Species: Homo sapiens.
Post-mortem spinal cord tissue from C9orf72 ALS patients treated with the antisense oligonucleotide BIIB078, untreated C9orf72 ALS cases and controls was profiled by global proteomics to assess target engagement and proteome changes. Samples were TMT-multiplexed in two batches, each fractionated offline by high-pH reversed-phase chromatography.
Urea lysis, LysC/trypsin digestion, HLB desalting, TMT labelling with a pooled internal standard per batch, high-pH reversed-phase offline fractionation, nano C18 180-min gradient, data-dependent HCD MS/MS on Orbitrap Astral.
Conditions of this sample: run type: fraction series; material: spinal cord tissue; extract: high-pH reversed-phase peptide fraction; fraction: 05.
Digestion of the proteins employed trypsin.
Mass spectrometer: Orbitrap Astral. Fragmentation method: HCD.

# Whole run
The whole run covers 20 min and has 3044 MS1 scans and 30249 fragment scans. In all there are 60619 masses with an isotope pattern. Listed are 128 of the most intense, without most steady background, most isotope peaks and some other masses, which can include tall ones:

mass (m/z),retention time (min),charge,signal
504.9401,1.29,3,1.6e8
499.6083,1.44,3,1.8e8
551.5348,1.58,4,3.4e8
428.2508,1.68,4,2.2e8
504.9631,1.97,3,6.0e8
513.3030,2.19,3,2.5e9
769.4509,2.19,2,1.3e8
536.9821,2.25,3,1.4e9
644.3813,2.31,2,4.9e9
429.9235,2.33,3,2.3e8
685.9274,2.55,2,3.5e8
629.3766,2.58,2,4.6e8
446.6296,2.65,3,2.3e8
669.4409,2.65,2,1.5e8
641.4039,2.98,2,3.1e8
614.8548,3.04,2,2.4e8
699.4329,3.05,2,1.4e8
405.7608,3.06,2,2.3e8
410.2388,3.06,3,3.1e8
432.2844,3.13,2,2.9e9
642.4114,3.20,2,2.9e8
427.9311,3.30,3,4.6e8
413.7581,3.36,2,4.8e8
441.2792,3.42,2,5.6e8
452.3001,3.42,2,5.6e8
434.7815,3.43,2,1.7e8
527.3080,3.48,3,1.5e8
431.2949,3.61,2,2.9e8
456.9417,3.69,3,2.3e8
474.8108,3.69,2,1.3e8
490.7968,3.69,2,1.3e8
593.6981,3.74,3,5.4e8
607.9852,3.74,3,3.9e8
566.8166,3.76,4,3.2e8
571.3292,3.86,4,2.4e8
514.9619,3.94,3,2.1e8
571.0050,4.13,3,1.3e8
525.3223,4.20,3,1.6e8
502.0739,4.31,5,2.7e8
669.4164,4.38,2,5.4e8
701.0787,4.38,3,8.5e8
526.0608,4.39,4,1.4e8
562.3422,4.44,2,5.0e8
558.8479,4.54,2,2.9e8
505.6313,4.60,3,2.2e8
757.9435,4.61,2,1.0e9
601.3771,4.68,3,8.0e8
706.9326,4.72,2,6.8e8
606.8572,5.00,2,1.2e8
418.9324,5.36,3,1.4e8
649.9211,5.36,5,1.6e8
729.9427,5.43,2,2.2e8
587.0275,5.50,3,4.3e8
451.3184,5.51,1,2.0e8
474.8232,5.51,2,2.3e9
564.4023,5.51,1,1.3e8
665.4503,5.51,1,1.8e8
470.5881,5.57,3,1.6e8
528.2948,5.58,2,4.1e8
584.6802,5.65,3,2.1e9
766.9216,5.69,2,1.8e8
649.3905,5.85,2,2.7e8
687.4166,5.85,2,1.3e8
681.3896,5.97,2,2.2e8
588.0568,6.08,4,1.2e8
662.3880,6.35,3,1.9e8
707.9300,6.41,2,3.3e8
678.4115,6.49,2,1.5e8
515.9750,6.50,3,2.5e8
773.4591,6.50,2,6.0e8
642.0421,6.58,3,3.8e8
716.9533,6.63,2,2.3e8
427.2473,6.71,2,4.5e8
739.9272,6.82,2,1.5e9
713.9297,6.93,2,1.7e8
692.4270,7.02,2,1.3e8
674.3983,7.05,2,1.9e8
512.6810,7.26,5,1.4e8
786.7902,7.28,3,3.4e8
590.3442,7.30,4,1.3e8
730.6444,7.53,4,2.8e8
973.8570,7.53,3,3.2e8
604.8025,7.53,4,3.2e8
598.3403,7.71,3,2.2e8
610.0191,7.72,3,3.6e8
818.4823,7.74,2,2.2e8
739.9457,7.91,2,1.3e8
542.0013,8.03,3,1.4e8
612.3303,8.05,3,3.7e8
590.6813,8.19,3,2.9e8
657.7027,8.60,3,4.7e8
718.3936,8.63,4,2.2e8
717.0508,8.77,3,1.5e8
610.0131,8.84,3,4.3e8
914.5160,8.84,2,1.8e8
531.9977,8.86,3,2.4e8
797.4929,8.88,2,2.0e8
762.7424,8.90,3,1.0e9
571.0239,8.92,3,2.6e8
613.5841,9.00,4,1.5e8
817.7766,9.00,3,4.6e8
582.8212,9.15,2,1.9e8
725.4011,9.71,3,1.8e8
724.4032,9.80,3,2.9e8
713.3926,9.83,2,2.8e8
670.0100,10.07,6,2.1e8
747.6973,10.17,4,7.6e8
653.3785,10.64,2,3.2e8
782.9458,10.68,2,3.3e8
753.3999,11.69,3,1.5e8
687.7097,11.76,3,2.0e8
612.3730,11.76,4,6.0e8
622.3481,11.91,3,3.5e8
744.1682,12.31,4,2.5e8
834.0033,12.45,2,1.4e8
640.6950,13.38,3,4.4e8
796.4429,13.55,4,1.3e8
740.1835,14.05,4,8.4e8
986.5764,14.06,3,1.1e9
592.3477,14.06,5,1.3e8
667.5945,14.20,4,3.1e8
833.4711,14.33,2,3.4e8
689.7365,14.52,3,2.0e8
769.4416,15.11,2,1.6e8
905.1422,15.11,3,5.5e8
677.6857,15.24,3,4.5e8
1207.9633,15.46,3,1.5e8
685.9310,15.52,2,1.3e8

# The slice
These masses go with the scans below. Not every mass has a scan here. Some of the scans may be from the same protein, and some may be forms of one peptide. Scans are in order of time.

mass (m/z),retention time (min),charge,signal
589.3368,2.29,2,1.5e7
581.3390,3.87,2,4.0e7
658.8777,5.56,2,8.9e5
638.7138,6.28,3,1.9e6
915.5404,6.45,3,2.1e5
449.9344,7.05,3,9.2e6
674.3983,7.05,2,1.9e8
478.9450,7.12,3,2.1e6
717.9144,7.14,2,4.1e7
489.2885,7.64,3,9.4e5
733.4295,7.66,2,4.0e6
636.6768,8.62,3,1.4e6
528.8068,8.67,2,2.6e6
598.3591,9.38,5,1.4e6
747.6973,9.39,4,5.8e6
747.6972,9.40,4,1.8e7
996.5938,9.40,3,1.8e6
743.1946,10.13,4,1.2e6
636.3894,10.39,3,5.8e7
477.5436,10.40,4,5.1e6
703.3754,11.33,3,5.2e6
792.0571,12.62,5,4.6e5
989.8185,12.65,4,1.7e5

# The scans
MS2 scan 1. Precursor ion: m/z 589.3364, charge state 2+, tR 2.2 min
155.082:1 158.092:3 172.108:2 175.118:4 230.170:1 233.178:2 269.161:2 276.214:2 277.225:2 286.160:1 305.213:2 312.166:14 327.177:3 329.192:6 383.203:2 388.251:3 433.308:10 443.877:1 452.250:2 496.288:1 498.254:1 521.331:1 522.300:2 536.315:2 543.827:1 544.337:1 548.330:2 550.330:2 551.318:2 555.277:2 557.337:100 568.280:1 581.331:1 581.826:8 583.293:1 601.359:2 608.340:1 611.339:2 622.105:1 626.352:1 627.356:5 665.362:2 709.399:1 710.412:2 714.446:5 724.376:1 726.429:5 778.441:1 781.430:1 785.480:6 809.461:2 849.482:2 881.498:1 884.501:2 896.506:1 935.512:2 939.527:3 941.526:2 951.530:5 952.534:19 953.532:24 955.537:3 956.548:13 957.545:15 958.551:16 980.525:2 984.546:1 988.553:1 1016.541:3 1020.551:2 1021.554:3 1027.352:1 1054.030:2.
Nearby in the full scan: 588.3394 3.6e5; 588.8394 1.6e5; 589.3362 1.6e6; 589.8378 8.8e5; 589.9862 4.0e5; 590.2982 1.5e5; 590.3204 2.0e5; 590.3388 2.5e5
Assignments: 175.118 -> y1, 329.192 -> y3, 627.356 -> y7, 726.429 -> y8, 452.250 -> b1, 551.318 -> b2, 608.340 -> b3, 665.362 -> b4, 778.441 -> b5, 849.482 -> b6, 158.092 -> y1-17, 312.166 -> y3-17, 383.203 -> y4-17, 496.288 -> y5-17, 709.399 -> y8-17, 544.337 -> b3-64, 601.359 -> b4-64, 714.446 -> b5-64, 785.480 -> b6-64, 557.337 -> precursor-64^2, 305.213 -> intact tag
Match: [TMTpro]-M[Oxidation]VGGLAPGR
Certainty: very likely
Close rivals: -
From: Glial fibrillary acidic protein (GFAP, P14136)

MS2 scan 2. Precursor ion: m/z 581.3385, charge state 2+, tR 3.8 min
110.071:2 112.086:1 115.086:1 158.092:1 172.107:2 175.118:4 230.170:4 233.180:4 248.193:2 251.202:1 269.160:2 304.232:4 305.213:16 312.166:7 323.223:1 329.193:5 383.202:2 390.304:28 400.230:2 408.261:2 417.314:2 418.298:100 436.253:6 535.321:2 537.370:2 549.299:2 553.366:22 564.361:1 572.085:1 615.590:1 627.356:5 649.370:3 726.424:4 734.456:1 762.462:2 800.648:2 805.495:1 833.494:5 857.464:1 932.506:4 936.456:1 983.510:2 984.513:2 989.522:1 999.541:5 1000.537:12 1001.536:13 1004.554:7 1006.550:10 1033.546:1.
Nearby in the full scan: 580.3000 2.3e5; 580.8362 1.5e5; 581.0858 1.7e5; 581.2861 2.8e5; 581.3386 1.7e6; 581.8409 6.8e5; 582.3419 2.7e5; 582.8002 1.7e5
Relative to scan 1, the neutral mass is about 16.00 Da lighter. The peaks in common include that scan's y1, y3, y7 and y8. Shifted by that mass: scan 1's b1 to 436.253, b2 to 535.321, b4 to 649.370, b5 to 762.462, b6 to 833.494.
Assignments: 175.118 -> y1, 329.193 -> y3, 400.230 -> y4, 627.356 -> y7, 726.424 -> y8, 436.253 -> b1, 535.321 -> b2, 649.370 -> b4, 762.462 -> b5, 833.494 -> b6, 158.092 -> y1-17, 312.166 -> y3-17, 383.202 -> y4-17, 408.261 -> a1, 564.361 -> a3, 734.456 -> a5, 805.495 -> a6, 112.086 -> Imm-R-17, 305.213 -> intact tag
Match: [TMTpro]-MVGGLAPGR
Certainty: near certain
Close rivals: -
From: Glial fibrillary acidic protein (GFAP, P14136)

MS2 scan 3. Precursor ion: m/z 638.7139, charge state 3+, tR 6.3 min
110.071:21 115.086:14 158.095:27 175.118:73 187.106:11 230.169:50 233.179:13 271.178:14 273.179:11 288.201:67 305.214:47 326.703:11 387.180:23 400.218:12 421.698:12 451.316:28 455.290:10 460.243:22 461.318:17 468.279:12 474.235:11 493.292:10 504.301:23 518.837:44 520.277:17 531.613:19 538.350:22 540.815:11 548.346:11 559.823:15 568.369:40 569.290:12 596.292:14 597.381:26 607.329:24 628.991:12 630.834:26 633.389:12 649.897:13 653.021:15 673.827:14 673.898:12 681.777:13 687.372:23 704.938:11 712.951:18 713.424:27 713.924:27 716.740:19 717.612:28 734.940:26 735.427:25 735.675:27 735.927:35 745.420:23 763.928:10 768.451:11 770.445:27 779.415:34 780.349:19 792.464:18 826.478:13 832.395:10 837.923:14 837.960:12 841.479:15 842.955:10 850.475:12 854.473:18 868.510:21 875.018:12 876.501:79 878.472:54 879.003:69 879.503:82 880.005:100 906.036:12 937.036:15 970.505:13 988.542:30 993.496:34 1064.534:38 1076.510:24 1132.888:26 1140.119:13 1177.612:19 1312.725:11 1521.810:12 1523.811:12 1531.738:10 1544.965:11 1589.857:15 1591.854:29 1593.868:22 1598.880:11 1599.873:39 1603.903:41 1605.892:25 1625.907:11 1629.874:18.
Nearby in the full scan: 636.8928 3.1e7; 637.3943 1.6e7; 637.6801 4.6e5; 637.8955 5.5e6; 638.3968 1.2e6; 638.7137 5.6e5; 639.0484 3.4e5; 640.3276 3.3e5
Assignments: 175.118 -> y1, 288.201 -> y2, 779.415 -> y6, 878.472 -> y7, 993.496 -> y8, 1064.534 -> y9, 1177.612 -> y10, 461.318 -> b3^2, 518.837 -> b4^2, 568.369 -> b5^2, 649.897 -> b6^2, 713.924 -> b7^2, 158.095 -> y1-17, 271.178 -> y2-17, 400.218 -> y3-17, 704.938 -> b7-18^2, 305.214 -> intact tag
Match: [TMTpro]-K[TMTpro]LADVYQAELR
Certainty: near certain
Close rivals: -
From: Glial fibrillary acidic protein (GFAP, P14136)

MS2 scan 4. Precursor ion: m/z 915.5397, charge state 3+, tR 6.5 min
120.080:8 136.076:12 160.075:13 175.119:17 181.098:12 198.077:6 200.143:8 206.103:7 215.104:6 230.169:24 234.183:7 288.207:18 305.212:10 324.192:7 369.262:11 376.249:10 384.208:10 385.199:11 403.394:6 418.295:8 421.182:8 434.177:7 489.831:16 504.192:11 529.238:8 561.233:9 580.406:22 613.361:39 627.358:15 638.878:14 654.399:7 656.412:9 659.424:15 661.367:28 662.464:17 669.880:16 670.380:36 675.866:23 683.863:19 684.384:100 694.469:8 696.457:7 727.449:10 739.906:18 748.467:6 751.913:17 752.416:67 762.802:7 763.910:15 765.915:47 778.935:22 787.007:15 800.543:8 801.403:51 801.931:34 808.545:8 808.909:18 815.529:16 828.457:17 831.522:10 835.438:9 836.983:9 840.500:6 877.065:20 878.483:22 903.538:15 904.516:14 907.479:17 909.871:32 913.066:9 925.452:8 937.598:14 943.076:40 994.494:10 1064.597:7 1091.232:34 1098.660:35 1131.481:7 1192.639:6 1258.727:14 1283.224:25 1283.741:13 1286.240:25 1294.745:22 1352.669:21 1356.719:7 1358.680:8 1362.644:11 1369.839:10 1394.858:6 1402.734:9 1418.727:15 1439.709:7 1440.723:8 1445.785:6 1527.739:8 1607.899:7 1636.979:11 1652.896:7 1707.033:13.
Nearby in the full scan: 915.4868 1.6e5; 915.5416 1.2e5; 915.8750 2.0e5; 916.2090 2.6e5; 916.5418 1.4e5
Relative to scan 3, this peptide measures about 830.48 Da heavier. Shared peaks include scan 3's y1, y2 and y7.
Assignments: 175.119 -> y1, 288.207 -> y2, 878.483 -> y7, 904.516 -> y13^2, 376.249 -> b1, 808.545 -> b2, 937.598 -> b3, 909.871 -> precursor-17^3, 136.076 -> Imm-Y
Match: [TMTpro]-AK[TMTpro]EPTK[TMTpro]LADVYQAELR
Certainty: very likely
Close rivals: -
From: Glial fibrillary acidic protein (GFAP, P14136)

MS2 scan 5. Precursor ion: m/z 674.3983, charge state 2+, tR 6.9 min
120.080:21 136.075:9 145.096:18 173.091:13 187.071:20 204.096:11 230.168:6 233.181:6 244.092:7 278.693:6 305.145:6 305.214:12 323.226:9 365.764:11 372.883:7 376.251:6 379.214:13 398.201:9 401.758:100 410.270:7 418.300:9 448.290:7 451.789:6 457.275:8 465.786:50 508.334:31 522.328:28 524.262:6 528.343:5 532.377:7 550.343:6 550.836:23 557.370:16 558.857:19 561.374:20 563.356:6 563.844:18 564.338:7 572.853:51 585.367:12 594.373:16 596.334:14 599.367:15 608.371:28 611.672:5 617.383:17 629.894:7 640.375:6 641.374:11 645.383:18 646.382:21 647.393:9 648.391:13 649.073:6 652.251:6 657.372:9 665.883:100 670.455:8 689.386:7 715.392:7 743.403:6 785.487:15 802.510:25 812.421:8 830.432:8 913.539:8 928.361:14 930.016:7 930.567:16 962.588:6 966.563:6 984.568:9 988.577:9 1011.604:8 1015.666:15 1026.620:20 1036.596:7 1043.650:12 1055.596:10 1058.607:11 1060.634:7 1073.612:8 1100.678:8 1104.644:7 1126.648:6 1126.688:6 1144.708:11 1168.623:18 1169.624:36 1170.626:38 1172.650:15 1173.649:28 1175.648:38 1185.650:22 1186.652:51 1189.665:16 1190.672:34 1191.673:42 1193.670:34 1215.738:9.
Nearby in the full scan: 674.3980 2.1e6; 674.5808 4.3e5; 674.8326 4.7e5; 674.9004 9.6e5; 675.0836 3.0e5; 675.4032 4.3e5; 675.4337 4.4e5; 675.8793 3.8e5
Assignments: 204.096 -> y2, 305.145 -> y3, 418.300 -> b1, 802.510 -> b4, 401.758 -> b4^2, 930.567 -> b5, 465.786 -> b5^2, 1043.650 -> b6, 522.328 -> b6^2, 1144.708 -> b7, 572.853 -> b7^2, 1215.738 -> b8, 608.371 -> b8^2, 187.071 -> y2-17, 557.370 -> b2-17, 670.455 -> b3-17, 785.487 -> b4-17, 913.539 -> b5-17, 457.275 -> b5-17^2, 1026.620 -> b6-17, 1126.688 -> b7-18, 563.844 -> b7-18^2, 564.338 -> b7-17^2, 599.367 -> b8-18^2, 665.883 -> precursor-17^2, 305.214 -> intact tag
Match: [TMTpro]-LRLDQLTAN
Certainty: near certain
Close rivals: -
From: Glial fibrillary acidic protein (GFAP, P14136)

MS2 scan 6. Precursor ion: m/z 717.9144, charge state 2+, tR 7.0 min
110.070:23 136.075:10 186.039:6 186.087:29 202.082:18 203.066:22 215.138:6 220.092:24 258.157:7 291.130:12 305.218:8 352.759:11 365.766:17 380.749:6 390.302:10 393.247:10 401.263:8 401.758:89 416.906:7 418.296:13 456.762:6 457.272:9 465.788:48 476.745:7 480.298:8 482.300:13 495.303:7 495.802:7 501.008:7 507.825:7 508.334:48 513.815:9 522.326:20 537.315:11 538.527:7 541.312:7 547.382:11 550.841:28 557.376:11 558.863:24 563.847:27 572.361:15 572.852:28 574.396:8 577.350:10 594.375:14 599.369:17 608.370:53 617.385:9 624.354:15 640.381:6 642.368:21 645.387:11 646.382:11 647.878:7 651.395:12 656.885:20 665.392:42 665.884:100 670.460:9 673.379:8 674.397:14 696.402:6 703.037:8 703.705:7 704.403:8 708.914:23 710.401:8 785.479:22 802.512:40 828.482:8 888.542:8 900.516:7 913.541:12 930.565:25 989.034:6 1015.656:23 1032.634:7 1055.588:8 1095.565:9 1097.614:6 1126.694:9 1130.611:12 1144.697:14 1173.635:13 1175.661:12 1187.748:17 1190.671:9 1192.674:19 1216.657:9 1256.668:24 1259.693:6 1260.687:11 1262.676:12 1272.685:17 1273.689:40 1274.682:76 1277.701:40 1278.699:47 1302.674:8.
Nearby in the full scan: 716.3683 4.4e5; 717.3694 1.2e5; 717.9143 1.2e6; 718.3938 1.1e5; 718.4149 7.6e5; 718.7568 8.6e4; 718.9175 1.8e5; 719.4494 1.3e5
Relative to scan 5, this peptide measures about 87.03 Da heavier. Shared peaks include that scan's b1, b4, b5, b5^2, b6^2, b7, b7^2 and b8^2. Moved by the same mass: that scan's y2 to 291.130 (y3 here).
Assignments: 220.092 -> y2, 291.130 -> y3, 418.296 -> b1, 574.396 -> b2, 802.512 -> b4, 930.565 -> b5, 465.788 -> b5^2, 522.326 -> b6^2, 1144.697 -> b7, 572.852 -> b7^2, 608.370 -> b8^2, 665.392 -> b9^2, 202.082 -> y2-18, 203.066 -> y2-17, 557.376 -> b2-17, 670.460 -> b3-17, 785.479 -> b4-17, 913.541 -> b5-17, 457.272 -> b5-17^2, 513.815 -> b6-17^2, 1126.694 -> b7-18, 563.847 -> b7-18^2, 599.369 -> b8-18^2, 656.885 -> b9-17^2, 390.302 -> a1, 708.914 -> precursor-18^2
Match: [TMTpro]-LRLDQLTANS
Certainty: near certain
Close rivals: -
From: Glial fibrillary acidic protein (GFAP, P14136)

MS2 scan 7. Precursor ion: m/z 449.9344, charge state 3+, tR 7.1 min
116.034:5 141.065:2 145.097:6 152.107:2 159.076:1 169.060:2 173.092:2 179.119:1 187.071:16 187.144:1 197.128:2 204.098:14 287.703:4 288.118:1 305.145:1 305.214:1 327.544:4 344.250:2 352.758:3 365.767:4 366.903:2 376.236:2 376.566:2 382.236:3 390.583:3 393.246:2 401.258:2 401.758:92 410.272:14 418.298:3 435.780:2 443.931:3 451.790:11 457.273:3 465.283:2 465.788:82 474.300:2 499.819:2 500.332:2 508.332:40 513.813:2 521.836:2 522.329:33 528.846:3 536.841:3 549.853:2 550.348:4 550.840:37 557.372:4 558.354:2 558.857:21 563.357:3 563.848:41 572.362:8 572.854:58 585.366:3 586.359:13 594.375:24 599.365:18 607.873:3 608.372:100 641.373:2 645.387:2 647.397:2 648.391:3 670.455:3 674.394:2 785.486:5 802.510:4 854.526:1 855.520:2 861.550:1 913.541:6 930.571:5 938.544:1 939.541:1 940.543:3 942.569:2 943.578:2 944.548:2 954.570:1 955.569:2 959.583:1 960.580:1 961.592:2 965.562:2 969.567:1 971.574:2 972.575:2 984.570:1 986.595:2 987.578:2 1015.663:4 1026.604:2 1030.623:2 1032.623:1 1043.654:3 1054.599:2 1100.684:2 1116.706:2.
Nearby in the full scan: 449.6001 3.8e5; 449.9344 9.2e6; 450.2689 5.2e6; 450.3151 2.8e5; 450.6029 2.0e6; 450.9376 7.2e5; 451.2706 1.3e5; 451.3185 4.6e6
Same neutral mass as scan 5, in a different charge state and at about the same time. Recurring here: scan 5's b5, b5^2, b6, b6^2, b7^2, b8^2, y2 and y3.
Assignments: 204.098 -> y2, 305.145 -> y3, 418.298 -> b1, 287.703 -> b2^2, 802.510 -> b4, 401.758 -> b4^2, 930.571 -> b5, 465.788 -> b5^2, 1043.654 -> b6, 522.329 -> b6^2, 572.854 -> b7^2, 608.372 -> b8^2, 116.034 -> y1-17, 187.071 -> y2-17, 288.118 -> y3-17, 557.372 -> b2-17, 670.455 -> b3-17, 785.486 -> b4-17, 393.246 -> b4-17^2, 913.541 -> b5-17, 457.273 -> b5-17^2, 513.813 -> b6-17^2, 563.848 -> b7-18^2, 599.365 -> b8-18^2, 1015.663 -> a6, 443.931 -> precursor-18^3, 674.394 -> precursor^2, 145.097 -> internal TA-28, 173.092 -> internal TA, 305.214 -> intact tag
Match: [TMTpro]-LRLDQLTAN
Certainty: near certain
Close rivals: -
From: Glial fibrillary acidic protein (GFAP, P14136)

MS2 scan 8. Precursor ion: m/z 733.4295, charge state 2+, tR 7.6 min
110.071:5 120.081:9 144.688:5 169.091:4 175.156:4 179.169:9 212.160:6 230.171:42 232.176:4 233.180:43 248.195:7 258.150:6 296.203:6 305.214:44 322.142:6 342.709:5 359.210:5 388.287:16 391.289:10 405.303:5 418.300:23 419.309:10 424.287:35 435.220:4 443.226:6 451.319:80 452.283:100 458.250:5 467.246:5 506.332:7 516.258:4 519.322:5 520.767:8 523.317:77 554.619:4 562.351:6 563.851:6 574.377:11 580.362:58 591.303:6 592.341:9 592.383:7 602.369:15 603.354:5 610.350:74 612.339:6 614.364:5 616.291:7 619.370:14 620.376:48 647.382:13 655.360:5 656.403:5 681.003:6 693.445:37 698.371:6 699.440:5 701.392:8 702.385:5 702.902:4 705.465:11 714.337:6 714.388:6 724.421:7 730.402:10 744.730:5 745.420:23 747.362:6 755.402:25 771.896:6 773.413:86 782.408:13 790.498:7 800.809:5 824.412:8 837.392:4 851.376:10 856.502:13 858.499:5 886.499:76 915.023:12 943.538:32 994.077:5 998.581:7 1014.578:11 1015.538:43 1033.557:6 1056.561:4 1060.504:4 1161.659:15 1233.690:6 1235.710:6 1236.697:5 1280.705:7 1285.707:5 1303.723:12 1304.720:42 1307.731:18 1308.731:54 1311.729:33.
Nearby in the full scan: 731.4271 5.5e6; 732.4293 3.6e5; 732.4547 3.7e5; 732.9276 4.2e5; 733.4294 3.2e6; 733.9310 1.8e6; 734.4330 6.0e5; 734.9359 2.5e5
Assignments: 451.319 -> y1, 580.362 -> y2, 693.445 -> y3, 856.502 -> y4, 943.538 -> y5, 1014.578 -> y6, 452.283 -> b1, 523.317 -> b2, 610.350 -> b3, 773.413 -> b4, 886.499 -> b5, 1015.538 -> b6, 562.351 -> y2-18, 592.341 -> b3-18, 755.402 -> b4-18, 424.287 -> a1, 745.420 -> a4, 858.499 -> a5, 724.421 -> precursor-18^2, 322.142 -> internal ASY, 435.220 -> internal ASYI, 120.081 -> Imm-F, 305.214 -> intact tag
Match: [TMTpro]-FASYIEK[TMTpro]
Certainty: near certain
Close rivals: -
From: Glial fibrillary acidic protein (GFAP, P14136)

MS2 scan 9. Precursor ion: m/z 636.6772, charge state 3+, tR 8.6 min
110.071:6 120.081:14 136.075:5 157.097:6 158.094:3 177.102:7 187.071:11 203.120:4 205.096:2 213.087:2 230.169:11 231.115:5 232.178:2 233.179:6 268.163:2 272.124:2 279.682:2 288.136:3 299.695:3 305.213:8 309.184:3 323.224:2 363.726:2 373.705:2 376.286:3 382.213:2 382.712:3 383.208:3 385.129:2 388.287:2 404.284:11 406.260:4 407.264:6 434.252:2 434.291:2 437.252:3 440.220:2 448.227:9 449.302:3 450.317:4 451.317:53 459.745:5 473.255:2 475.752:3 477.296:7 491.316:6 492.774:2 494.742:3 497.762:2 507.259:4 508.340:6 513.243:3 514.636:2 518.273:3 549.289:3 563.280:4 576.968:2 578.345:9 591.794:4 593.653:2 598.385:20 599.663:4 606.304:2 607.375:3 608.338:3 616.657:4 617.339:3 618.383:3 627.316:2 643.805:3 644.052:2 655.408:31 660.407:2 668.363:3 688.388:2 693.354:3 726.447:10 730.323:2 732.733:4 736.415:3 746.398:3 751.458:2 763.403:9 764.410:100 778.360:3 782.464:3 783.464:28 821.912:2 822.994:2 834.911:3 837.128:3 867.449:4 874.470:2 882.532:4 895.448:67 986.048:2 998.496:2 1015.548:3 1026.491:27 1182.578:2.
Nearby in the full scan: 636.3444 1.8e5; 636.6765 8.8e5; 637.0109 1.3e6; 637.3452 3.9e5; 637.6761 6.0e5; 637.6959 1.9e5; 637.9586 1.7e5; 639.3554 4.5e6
Assignments: 726.447 -> y7, 363.726 -> y7^2, 783.464 -> y8, 882.532 -> y9, 404.284 -> b1, 491.316 -> b2, 578.345 -> b3, 764.410 -> b5, 895.448 -> b6, 1026.491 -> b7, 1182.578 -> b9, 867.449 -> b15^2, 158.094 -> y1-17, 746.398 -> b5-18, 376.286 -> a1, 736.415 -> a5, 998.496 -> a7, 157.097 -> internal VG, 187.071 -> internal GE, 203.120 -> internal MV-28, 231.115 -> internal MV, 288.136 -> internal MVG, 305.213 -> intact tag
Match: [TMTpro]-VSSGEMMVGGLAPGRR
Certainty: very likely
Close rivals: -
From: Glial fibrillary acidic protein (GFAP, P14136)

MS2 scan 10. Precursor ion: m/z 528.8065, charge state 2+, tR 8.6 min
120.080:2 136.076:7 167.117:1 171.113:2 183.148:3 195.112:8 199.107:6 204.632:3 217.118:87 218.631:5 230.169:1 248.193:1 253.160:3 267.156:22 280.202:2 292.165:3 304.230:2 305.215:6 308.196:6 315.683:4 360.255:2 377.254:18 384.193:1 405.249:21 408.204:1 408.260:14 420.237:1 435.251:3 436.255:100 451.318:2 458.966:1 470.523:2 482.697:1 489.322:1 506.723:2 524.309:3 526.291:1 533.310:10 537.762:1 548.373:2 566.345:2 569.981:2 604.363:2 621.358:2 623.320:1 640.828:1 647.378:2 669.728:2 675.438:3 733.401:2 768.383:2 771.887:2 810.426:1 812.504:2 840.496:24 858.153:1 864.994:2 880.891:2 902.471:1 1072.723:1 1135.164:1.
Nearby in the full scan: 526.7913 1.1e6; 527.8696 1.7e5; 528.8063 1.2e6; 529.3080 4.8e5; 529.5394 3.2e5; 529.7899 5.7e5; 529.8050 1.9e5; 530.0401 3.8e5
Assignments: 217.118 -> y2, 524.309 -> y5, 621.358 -> y6, 436.255 -> b1, 533.310 -> b2, 840.496 -> b5, 199.107 -> y2-18, 408.260 -> a1, 812.504 -> a5, 167.117 -> internal PP-28, 195.112 -> internal PP, 292.165 -> internal PPP, 308.196 -> internal PPL, 405.249 -> internal PPPL, 305.215 -> intact tag
Match: [TMTpro]-MPPPLPT
Certainty: toss-up
Close rivals: -
From: Glial fibrillary acidic protein (GFAP, P14136) (or a close relative), if the peptide is right

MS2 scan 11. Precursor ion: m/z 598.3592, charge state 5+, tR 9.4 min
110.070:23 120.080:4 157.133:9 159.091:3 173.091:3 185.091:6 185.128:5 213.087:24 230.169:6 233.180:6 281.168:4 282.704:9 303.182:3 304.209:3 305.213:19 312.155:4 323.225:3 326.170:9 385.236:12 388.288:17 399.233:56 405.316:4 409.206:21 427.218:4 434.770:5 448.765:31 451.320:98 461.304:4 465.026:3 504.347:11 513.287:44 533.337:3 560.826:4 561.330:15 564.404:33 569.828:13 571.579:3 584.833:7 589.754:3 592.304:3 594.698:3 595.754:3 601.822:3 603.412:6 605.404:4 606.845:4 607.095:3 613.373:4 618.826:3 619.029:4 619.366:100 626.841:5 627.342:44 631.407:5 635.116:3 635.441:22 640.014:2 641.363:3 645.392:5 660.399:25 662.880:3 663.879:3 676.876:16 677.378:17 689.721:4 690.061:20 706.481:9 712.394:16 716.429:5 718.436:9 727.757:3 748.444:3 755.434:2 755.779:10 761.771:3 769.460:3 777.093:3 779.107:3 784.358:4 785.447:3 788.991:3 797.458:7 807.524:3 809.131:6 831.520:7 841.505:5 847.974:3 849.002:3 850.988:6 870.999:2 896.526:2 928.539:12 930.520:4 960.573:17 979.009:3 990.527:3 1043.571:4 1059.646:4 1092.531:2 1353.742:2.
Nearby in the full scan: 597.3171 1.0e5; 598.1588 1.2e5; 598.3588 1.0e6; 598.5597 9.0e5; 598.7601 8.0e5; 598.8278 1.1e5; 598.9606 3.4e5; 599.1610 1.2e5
Assignments: 451.320 -> y1, 564.404 -> y2, 282.704 -> y2^2, 635.441 -> y3, 706.481 -> y4, 807.524 -> y5, 561.330 -> b2, 660.399 -> b3, 797.458 -> b4, 399.233 -> b4^2, 896.526 -> b5, 448.765 -> b5^2, 513.287 -> b6^2, 569.828 -> b7^2, 627.342 -> b8^2, 676.876 -> b9^2, 712.394 -> b10^2, 928.539 -> b11^2, 619.366 -> b11^3, 690.061 -> b13^3, 727.757 -> b14^3, 560.826 -> b7-18^2, 618.826 -> b8-17^2, 533.337 -> a2, 769.460 -> a4, 157.133 -> internal AL-28, 173.091 -> internal TA, 185.091 -> internal PD-28, 185.128 -> internal AL, 213.087 -> internal PD, 326.170 -> internal PDL, 427.218 -> internal PDLT, 504.347 -> internal AK[TMTpro], 603.412 -> internal VAK[TMTpro], 645.392 -> internal K[TMTpro]PD, 716.429 -> internal AK[TMTpro]PD, 718.436 -> internal DVAK[TMTpro], 110.070 -> Imm-H, 305.213 -> intact tag, 677.378 -> b9^2 isotope
Match: [TMTpro]-QQVHVELDVAK[TMTpro]PDLTAALK[TMTpro]
Certainty: near certain
Close rivals: -
From: Glial fibrillary acidic protein (GFAP, P14136)

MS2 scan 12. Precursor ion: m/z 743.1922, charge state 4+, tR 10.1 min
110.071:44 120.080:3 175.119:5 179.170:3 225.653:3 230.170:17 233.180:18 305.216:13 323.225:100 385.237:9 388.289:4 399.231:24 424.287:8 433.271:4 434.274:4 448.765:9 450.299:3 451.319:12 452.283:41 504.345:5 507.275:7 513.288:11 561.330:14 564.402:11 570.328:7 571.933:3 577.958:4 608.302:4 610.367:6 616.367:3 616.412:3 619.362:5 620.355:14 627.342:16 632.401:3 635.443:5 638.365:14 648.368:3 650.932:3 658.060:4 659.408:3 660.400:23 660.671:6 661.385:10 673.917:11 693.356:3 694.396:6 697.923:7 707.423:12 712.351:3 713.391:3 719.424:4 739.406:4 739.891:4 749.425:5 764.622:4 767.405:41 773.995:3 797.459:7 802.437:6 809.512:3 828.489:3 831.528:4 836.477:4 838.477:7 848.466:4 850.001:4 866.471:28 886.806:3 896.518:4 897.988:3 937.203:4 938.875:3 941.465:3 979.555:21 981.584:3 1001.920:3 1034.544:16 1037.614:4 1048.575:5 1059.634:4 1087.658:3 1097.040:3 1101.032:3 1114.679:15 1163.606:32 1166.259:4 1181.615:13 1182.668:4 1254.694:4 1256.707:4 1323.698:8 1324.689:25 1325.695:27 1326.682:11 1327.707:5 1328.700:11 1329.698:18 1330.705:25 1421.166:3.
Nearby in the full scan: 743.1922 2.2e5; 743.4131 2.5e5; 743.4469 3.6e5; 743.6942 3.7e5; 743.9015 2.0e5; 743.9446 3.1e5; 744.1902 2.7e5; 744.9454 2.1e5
Against scan 11, the neutral mass is about 18.02 Da lighter. The peaks in common include scan 11's b5, b5^2, b6^2, b8^2, b11^3, y1, y2 and y3.
Assignments: 451.319 -> y1, 564.402 -> y2, 635.443 -> y3, 1114.679 -> y8, 773.995 -> y9^2, 809.512 -> y10^2, 1037.614 -> y14^2, 433.271 -> b1, 561.330 -> b2, 660.400 -> b3, 797.459 -> b4, 399.231 -> b4^2, 896.518 -> b5, 448.765 -> b5^2, 513.288 -> b6^2, 627.342 -> b8^2, 619.362 -> b11^3, 632.401 -> a3, 110.071 -> Imm-H, 305.216 -> intact tag
Match: [TMTpro]-QQVHVELDVAK[TMTpro]PDLT[Dehydrated]AALK[TMTpro]
Certainty: toss-up
Close rivals: [TMTpro]-QQVHVELDVAK[TMTpro]PD[Dehydrated]LTAALK[TMTpro] (long shot)
The doubt is over which residue is modified.
From: Glial fibrillary acidic protein (GFAP, P14136)

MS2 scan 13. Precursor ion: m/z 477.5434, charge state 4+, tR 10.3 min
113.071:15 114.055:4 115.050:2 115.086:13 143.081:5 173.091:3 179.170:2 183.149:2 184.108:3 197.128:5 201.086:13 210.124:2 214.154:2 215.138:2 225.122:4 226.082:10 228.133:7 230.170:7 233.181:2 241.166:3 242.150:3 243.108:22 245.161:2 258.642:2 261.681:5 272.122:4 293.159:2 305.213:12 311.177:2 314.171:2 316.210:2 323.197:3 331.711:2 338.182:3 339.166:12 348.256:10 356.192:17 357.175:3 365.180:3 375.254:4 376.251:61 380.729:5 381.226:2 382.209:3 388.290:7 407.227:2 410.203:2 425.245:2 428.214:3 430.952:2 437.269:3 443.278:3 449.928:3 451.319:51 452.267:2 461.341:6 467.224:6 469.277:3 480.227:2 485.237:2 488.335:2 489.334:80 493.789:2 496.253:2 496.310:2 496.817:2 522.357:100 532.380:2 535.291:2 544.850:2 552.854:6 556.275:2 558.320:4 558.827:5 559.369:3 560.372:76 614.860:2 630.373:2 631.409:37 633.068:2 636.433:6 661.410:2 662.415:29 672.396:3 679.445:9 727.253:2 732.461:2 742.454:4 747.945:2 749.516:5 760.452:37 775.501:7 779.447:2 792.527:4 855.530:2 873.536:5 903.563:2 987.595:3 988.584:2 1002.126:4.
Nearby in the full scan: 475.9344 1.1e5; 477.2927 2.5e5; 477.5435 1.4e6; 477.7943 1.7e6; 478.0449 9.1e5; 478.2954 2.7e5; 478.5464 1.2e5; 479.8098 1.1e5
Assignments: 451.319 -> y1, 522.357 -> y2, 261.681 -> y2^2, 679.445 -> y3, 792.527 -> y4, 376.251 -> b1, 489.334 -> b2, 560.372 -> b3, 631.409 -> b4, 760.452 -> b5, 873.536 -> b6, 662.415 -> y3-17, 331.711 -> y3-17^2, 775.501 -> y4-17, 903.563 -> y5-17, 630.373 -> y8-17^2, 855.530 -> b6-18, 348.256 -> a1, 461.341 -> a2, 532.380 -> a3, 732.461 -> a5, 115.086 -> internal AA-28, 143.081 -> internal AA, 173.091 -> internal AE-28, 201.086 -> internal AE, 214.154 -> internal QL-28, 228.133 -> internal LN, 242.150 -> internal QL, 243.108 -> internal NQ, 272.122 -> internal AAE, 314.171 -> internal AEL, 339.166 -> internal ELN-18, 356.192 -> internal LNQ, 357.175 -> internal ELN, 428.214 -> internal AELN, 469.277 -> internal LNQL, 485.237 -> internal ELNQ, 305.213 -> intact tag
Match: [TMTpro]-ALAAELNQLR[Deamidated]AK[TMTpro]
Certainty: very likely
Close rivals: -
From: Glial fibrillary acidic protein (GFAP, P14136)

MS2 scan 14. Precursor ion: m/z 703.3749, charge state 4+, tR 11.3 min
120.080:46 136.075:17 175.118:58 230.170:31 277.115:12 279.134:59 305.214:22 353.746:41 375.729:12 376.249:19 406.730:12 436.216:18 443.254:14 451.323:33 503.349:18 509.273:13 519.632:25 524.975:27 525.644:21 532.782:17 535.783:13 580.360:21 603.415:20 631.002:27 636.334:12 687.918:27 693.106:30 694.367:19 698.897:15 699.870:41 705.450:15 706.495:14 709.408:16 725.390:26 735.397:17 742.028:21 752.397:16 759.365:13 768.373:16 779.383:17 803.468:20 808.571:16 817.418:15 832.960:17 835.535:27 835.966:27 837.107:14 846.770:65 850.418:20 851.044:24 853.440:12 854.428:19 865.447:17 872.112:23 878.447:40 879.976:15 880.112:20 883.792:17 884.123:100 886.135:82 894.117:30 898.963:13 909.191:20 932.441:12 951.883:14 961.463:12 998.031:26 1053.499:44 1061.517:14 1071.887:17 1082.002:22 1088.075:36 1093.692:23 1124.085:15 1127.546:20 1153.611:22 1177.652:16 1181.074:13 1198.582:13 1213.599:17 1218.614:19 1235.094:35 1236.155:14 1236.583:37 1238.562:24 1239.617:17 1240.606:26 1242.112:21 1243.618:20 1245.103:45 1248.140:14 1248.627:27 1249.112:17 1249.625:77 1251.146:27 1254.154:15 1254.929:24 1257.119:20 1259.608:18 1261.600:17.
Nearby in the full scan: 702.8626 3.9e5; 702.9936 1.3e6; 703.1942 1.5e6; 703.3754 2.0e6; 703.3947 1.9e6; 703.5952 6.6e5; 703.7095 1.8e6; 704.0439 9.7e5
Assignments: 175.118 -> y1, 706.495 -> y3, 353.746 -> y3^2, 835.535 -> y4, 524.975 -> y10^3, 1088.075 -> y15^2, 1153.611 -> y16^2, 376.249 -> b1, 636.334 -> b3, 1238.562 -> b8, 850.418 -> b12^2, 835.966 -> y11-17^2, 120.080 -> Imm-F, 136.075 -> Imm-Y, 305.214 -> intact tag
Match: [TMTpro]-AEMMELNDRFASYIEK[TMTpro]VR
Certainty: very likely
Close rivals: -
From: Glial fibrillary acidic protein (GFAP, P14136)

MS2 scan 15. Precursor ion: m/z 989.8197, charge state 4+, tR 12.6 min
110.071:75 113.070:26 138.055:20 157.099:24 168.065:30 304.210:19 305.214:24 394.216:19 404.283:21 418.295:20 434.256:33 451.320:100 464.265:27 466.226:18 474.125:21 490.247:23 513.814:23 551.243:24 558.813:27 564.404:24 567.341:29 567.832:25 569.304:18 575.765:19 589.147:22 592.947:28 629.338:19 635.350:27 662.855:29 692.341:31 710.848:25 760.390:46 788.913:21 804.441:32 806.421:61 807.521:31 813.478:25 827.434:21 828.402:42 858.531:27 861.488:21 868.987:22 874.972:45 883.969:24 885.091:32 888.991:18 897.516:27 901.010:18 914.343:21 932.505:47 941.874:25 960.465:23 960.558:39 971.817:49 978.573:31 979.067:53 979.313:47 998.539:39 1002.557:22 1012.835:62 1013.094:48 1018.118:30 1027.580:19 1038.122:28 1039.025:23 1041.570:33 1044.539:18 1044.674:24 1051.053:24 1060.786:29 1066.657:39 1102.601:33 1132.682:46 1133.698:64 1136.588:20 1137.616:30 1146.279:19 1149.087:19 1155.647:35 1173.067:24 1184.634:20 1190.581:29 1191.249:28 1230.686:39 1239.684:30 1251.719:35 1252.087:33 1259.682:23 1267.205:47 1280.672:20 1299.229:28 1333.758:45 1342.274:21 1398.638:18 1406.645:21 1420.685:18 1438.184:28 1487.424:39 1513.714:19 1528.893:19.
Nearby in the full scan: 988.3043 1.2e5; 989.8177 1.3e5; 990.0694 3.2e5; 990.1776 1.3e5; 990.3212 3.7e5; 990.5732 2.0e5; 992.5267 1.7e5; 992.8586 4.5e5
Assignments: 451.320 -> y1, 564.404 -> y2, 807.521 -> y5, 1132.682 -> y8, 434.256 -> b1, 804.441 -> b4, 932.505 -> b5, 1038.122 -> y14-17^2, 1333.758 -> y19-18^2, 1027.580 -> b6-18, 806.421 -> b11-17^2, 874.972 -> b12-17^2, 1102.601 -> b16-18^2, 110.071 -> Imm-H, 305.214 -> intact tag
Match: [TMTpro]-ELQEQLARQQ[Deamidated]VHVELDVAK[TMTpro]PDLTAALK[TMTpro]
Certainty: long shot
Close rivals: [TMTpro]-ELQEQLARQ[Deamidated]QVHVELDVAK[TMTpro]PDLTAALK[TMTpro] (long shot); [TMTpro]-ELQEQLARQQVHVELDVAK[TMTpro]PDLTAALK[TMTpro] selected as M+1 (long shot)
Either deamidation, or the instrument picked a heavier isotope.
From: Glial fibrillary acidic protein (GFAP, P14136), if the peptide is right

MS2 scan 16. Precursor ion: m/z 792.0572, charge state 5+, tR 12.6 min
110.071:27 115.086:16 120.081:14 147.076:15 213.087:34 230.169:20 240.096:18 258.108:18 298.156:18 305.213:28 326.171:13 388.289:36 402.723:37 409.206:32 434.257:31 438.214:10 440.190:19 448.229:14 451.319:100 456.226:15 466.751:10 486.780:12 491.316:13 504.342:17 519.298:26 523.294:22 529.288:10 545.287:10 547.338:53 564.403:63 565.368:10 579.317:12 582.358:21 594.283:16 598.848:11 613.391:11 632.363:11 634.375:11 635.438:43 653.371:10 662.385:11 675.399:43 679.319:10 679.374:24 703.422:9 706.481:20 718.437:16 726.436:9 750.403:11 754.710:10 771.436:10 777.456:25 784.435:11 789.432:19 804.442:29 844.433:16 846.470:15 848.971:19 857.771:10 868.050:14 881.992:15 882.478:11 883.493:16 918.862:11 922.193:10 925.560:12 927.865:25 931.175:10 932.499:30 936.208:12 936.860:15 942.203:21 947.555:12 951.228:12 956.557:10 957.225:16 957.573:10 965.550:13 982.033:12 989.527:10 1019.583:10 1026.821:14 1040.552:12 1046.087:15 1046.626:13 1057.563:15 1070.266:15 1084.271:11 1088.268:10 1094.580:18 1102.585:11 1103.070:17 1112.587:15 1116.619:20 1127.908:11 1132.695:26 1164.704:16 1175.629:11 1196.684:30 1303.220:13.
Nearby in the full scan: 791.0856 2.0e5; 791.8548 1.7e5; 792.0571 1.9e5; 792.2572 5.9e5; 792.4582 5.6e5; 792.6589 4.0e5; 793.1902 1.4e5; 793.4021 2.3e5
Against scan 11, this peptide measures about 968.49 Da heavier. The peaks in common include that scan's y1, y2, y3 and y4. Moved by the same mass, divided by the ion's charge: scan 11's b11^3 to 942.203 (b19^3 here).
Assignments: 451.319 -> y1, 564.403 -> y2, 635.438 -> y3, 706.481 -> y4, 1132.695 -> y8, 868.050 -> y11^2, 925.560 -> y12^2, 1046.626 -> y14^2, 1164.704 -> y16^2, 947.555 -> y20^3, 434.257 -> b1, 547.338 -> b2, 675.399 -> b3, 804.442 -> b4, 932.499 -> b5, 1116.619 -> b7, 942.203 -> b19^3, 1084.271 -> b23^3, 1102.585 -> b16-18^2, 1103.070 -> b16-17^2, 326.171 -> internal PDL, 718.437 -> internal DVAK[TMTpro], 110.071 -> Imm-H, 305.213 -> intact tag
Match: [TMTpro]-ELQEQLAR[Deamidated]QQVHVELDVAK[TMTpro]PDLTAALK[TMTpro]
Certainty: near certain
Close rivals: -
From: Glial fibrillary acidic protein (GFAP, P14136)

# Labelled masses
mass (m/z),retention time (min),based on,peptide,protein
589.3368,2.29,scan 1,[TMTpro]-M[Oxidation]VGGLAPGR,GFAP
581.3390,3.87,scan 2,[TMTpro]-MVGGLAPGR,GFAP
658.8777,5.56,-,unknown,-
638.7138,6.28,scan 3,[TMTpro]-K[TMTpro]LADVYQAELR,GFAP
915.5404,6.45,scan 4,[TMTpro]-AK[TMTpro]EPTK[TMTpro]LADVYQAELR,GFAP
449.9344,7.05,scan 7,[TMTpro]-LRLDQLTAN,GFAP
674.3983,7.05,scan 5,[TMTpro]-LRLDQLTAN,GFAP
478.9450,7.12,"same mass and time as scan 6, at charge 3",[TMTpro]-LRLDQLTANS,GFAP
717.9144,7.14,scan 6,[TMTpro]-LRLDQLTANS,GFAP
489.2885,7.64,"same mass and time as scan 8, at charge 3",[TMTpro]-FASYIEK[TMTpro],GFAP
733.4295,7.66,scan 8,[TMTpro]-FASYIEK[TMTpro],GFAP
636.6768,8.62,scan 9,[TMTpro]-VSSGEMMVGGLAPGRR,GFAP
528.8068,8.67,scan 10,[TMTpro]-MPPPLPT (uncertain),"GFAP (or a close relative), if the peptide is right"
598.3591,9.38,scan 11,[TMTpro]-QQVHVELDVAK[TMTpro]PDLTAALK[TMTpro],GFAP
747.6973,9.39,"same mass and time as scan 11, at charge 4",[TMTpro]-QQVHVELDVAK[TMTpro]PDLTAALK[TMTpro],GFAP
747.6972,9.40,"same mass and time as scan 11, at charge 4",[TMTpro]-QQVHVELDVAK[TMTpro]PDLTAALK[TMTpro],GFAP
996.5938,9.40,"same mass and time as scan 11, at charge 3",[TMTpro]-QQVHVELDVAK[TMTpro]PDLTAALK[TMTpro],GFAP
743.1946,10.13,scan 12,[TMTpro]-QQVHVELDVAK[TMTpro]PDLT[Dehydrated]AALK[TMTpro] (site uncertain),GFAP
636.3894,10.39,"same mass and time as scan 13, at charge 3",[TMTpro]-ALAAELNQLR[Deamidated]AK[TMTpro],GFAP
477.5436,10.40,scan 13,[TMTpro]-ALAAELNQLR[Deamidated]AK[TMTpro],GFAP
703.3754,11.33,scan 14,[TMTpro]-AEMMELNDRFASYIEK[TMTpro]VR,GFAP
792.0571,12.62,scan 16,[TMTpro]-ELQEQLAR[Deamidated]QQVHVELDVAK[TMTpro]PDLTAALK[TMTpro],GFAP
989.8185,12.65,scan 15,[TMTpro]-ELQEQLARQQ[Deamidated]VHVELDVAK[TMTpro]PDLTAALK[TMTpro] (only a guess),"GFAP, if the peptide is right"

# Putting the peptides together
- Scans 1, 2, 3, 4, 5, 6, 7, 8, 9, 11, 12, 13, 14 and 16: 11 peptides of Glial fibrillary acidic protein (GFAP, P14136). These scans cover residues 15-30, 71-88, 96-121, 125-134 and 210-236 of its 432 residues. Scans 10 and 15 may belong here too.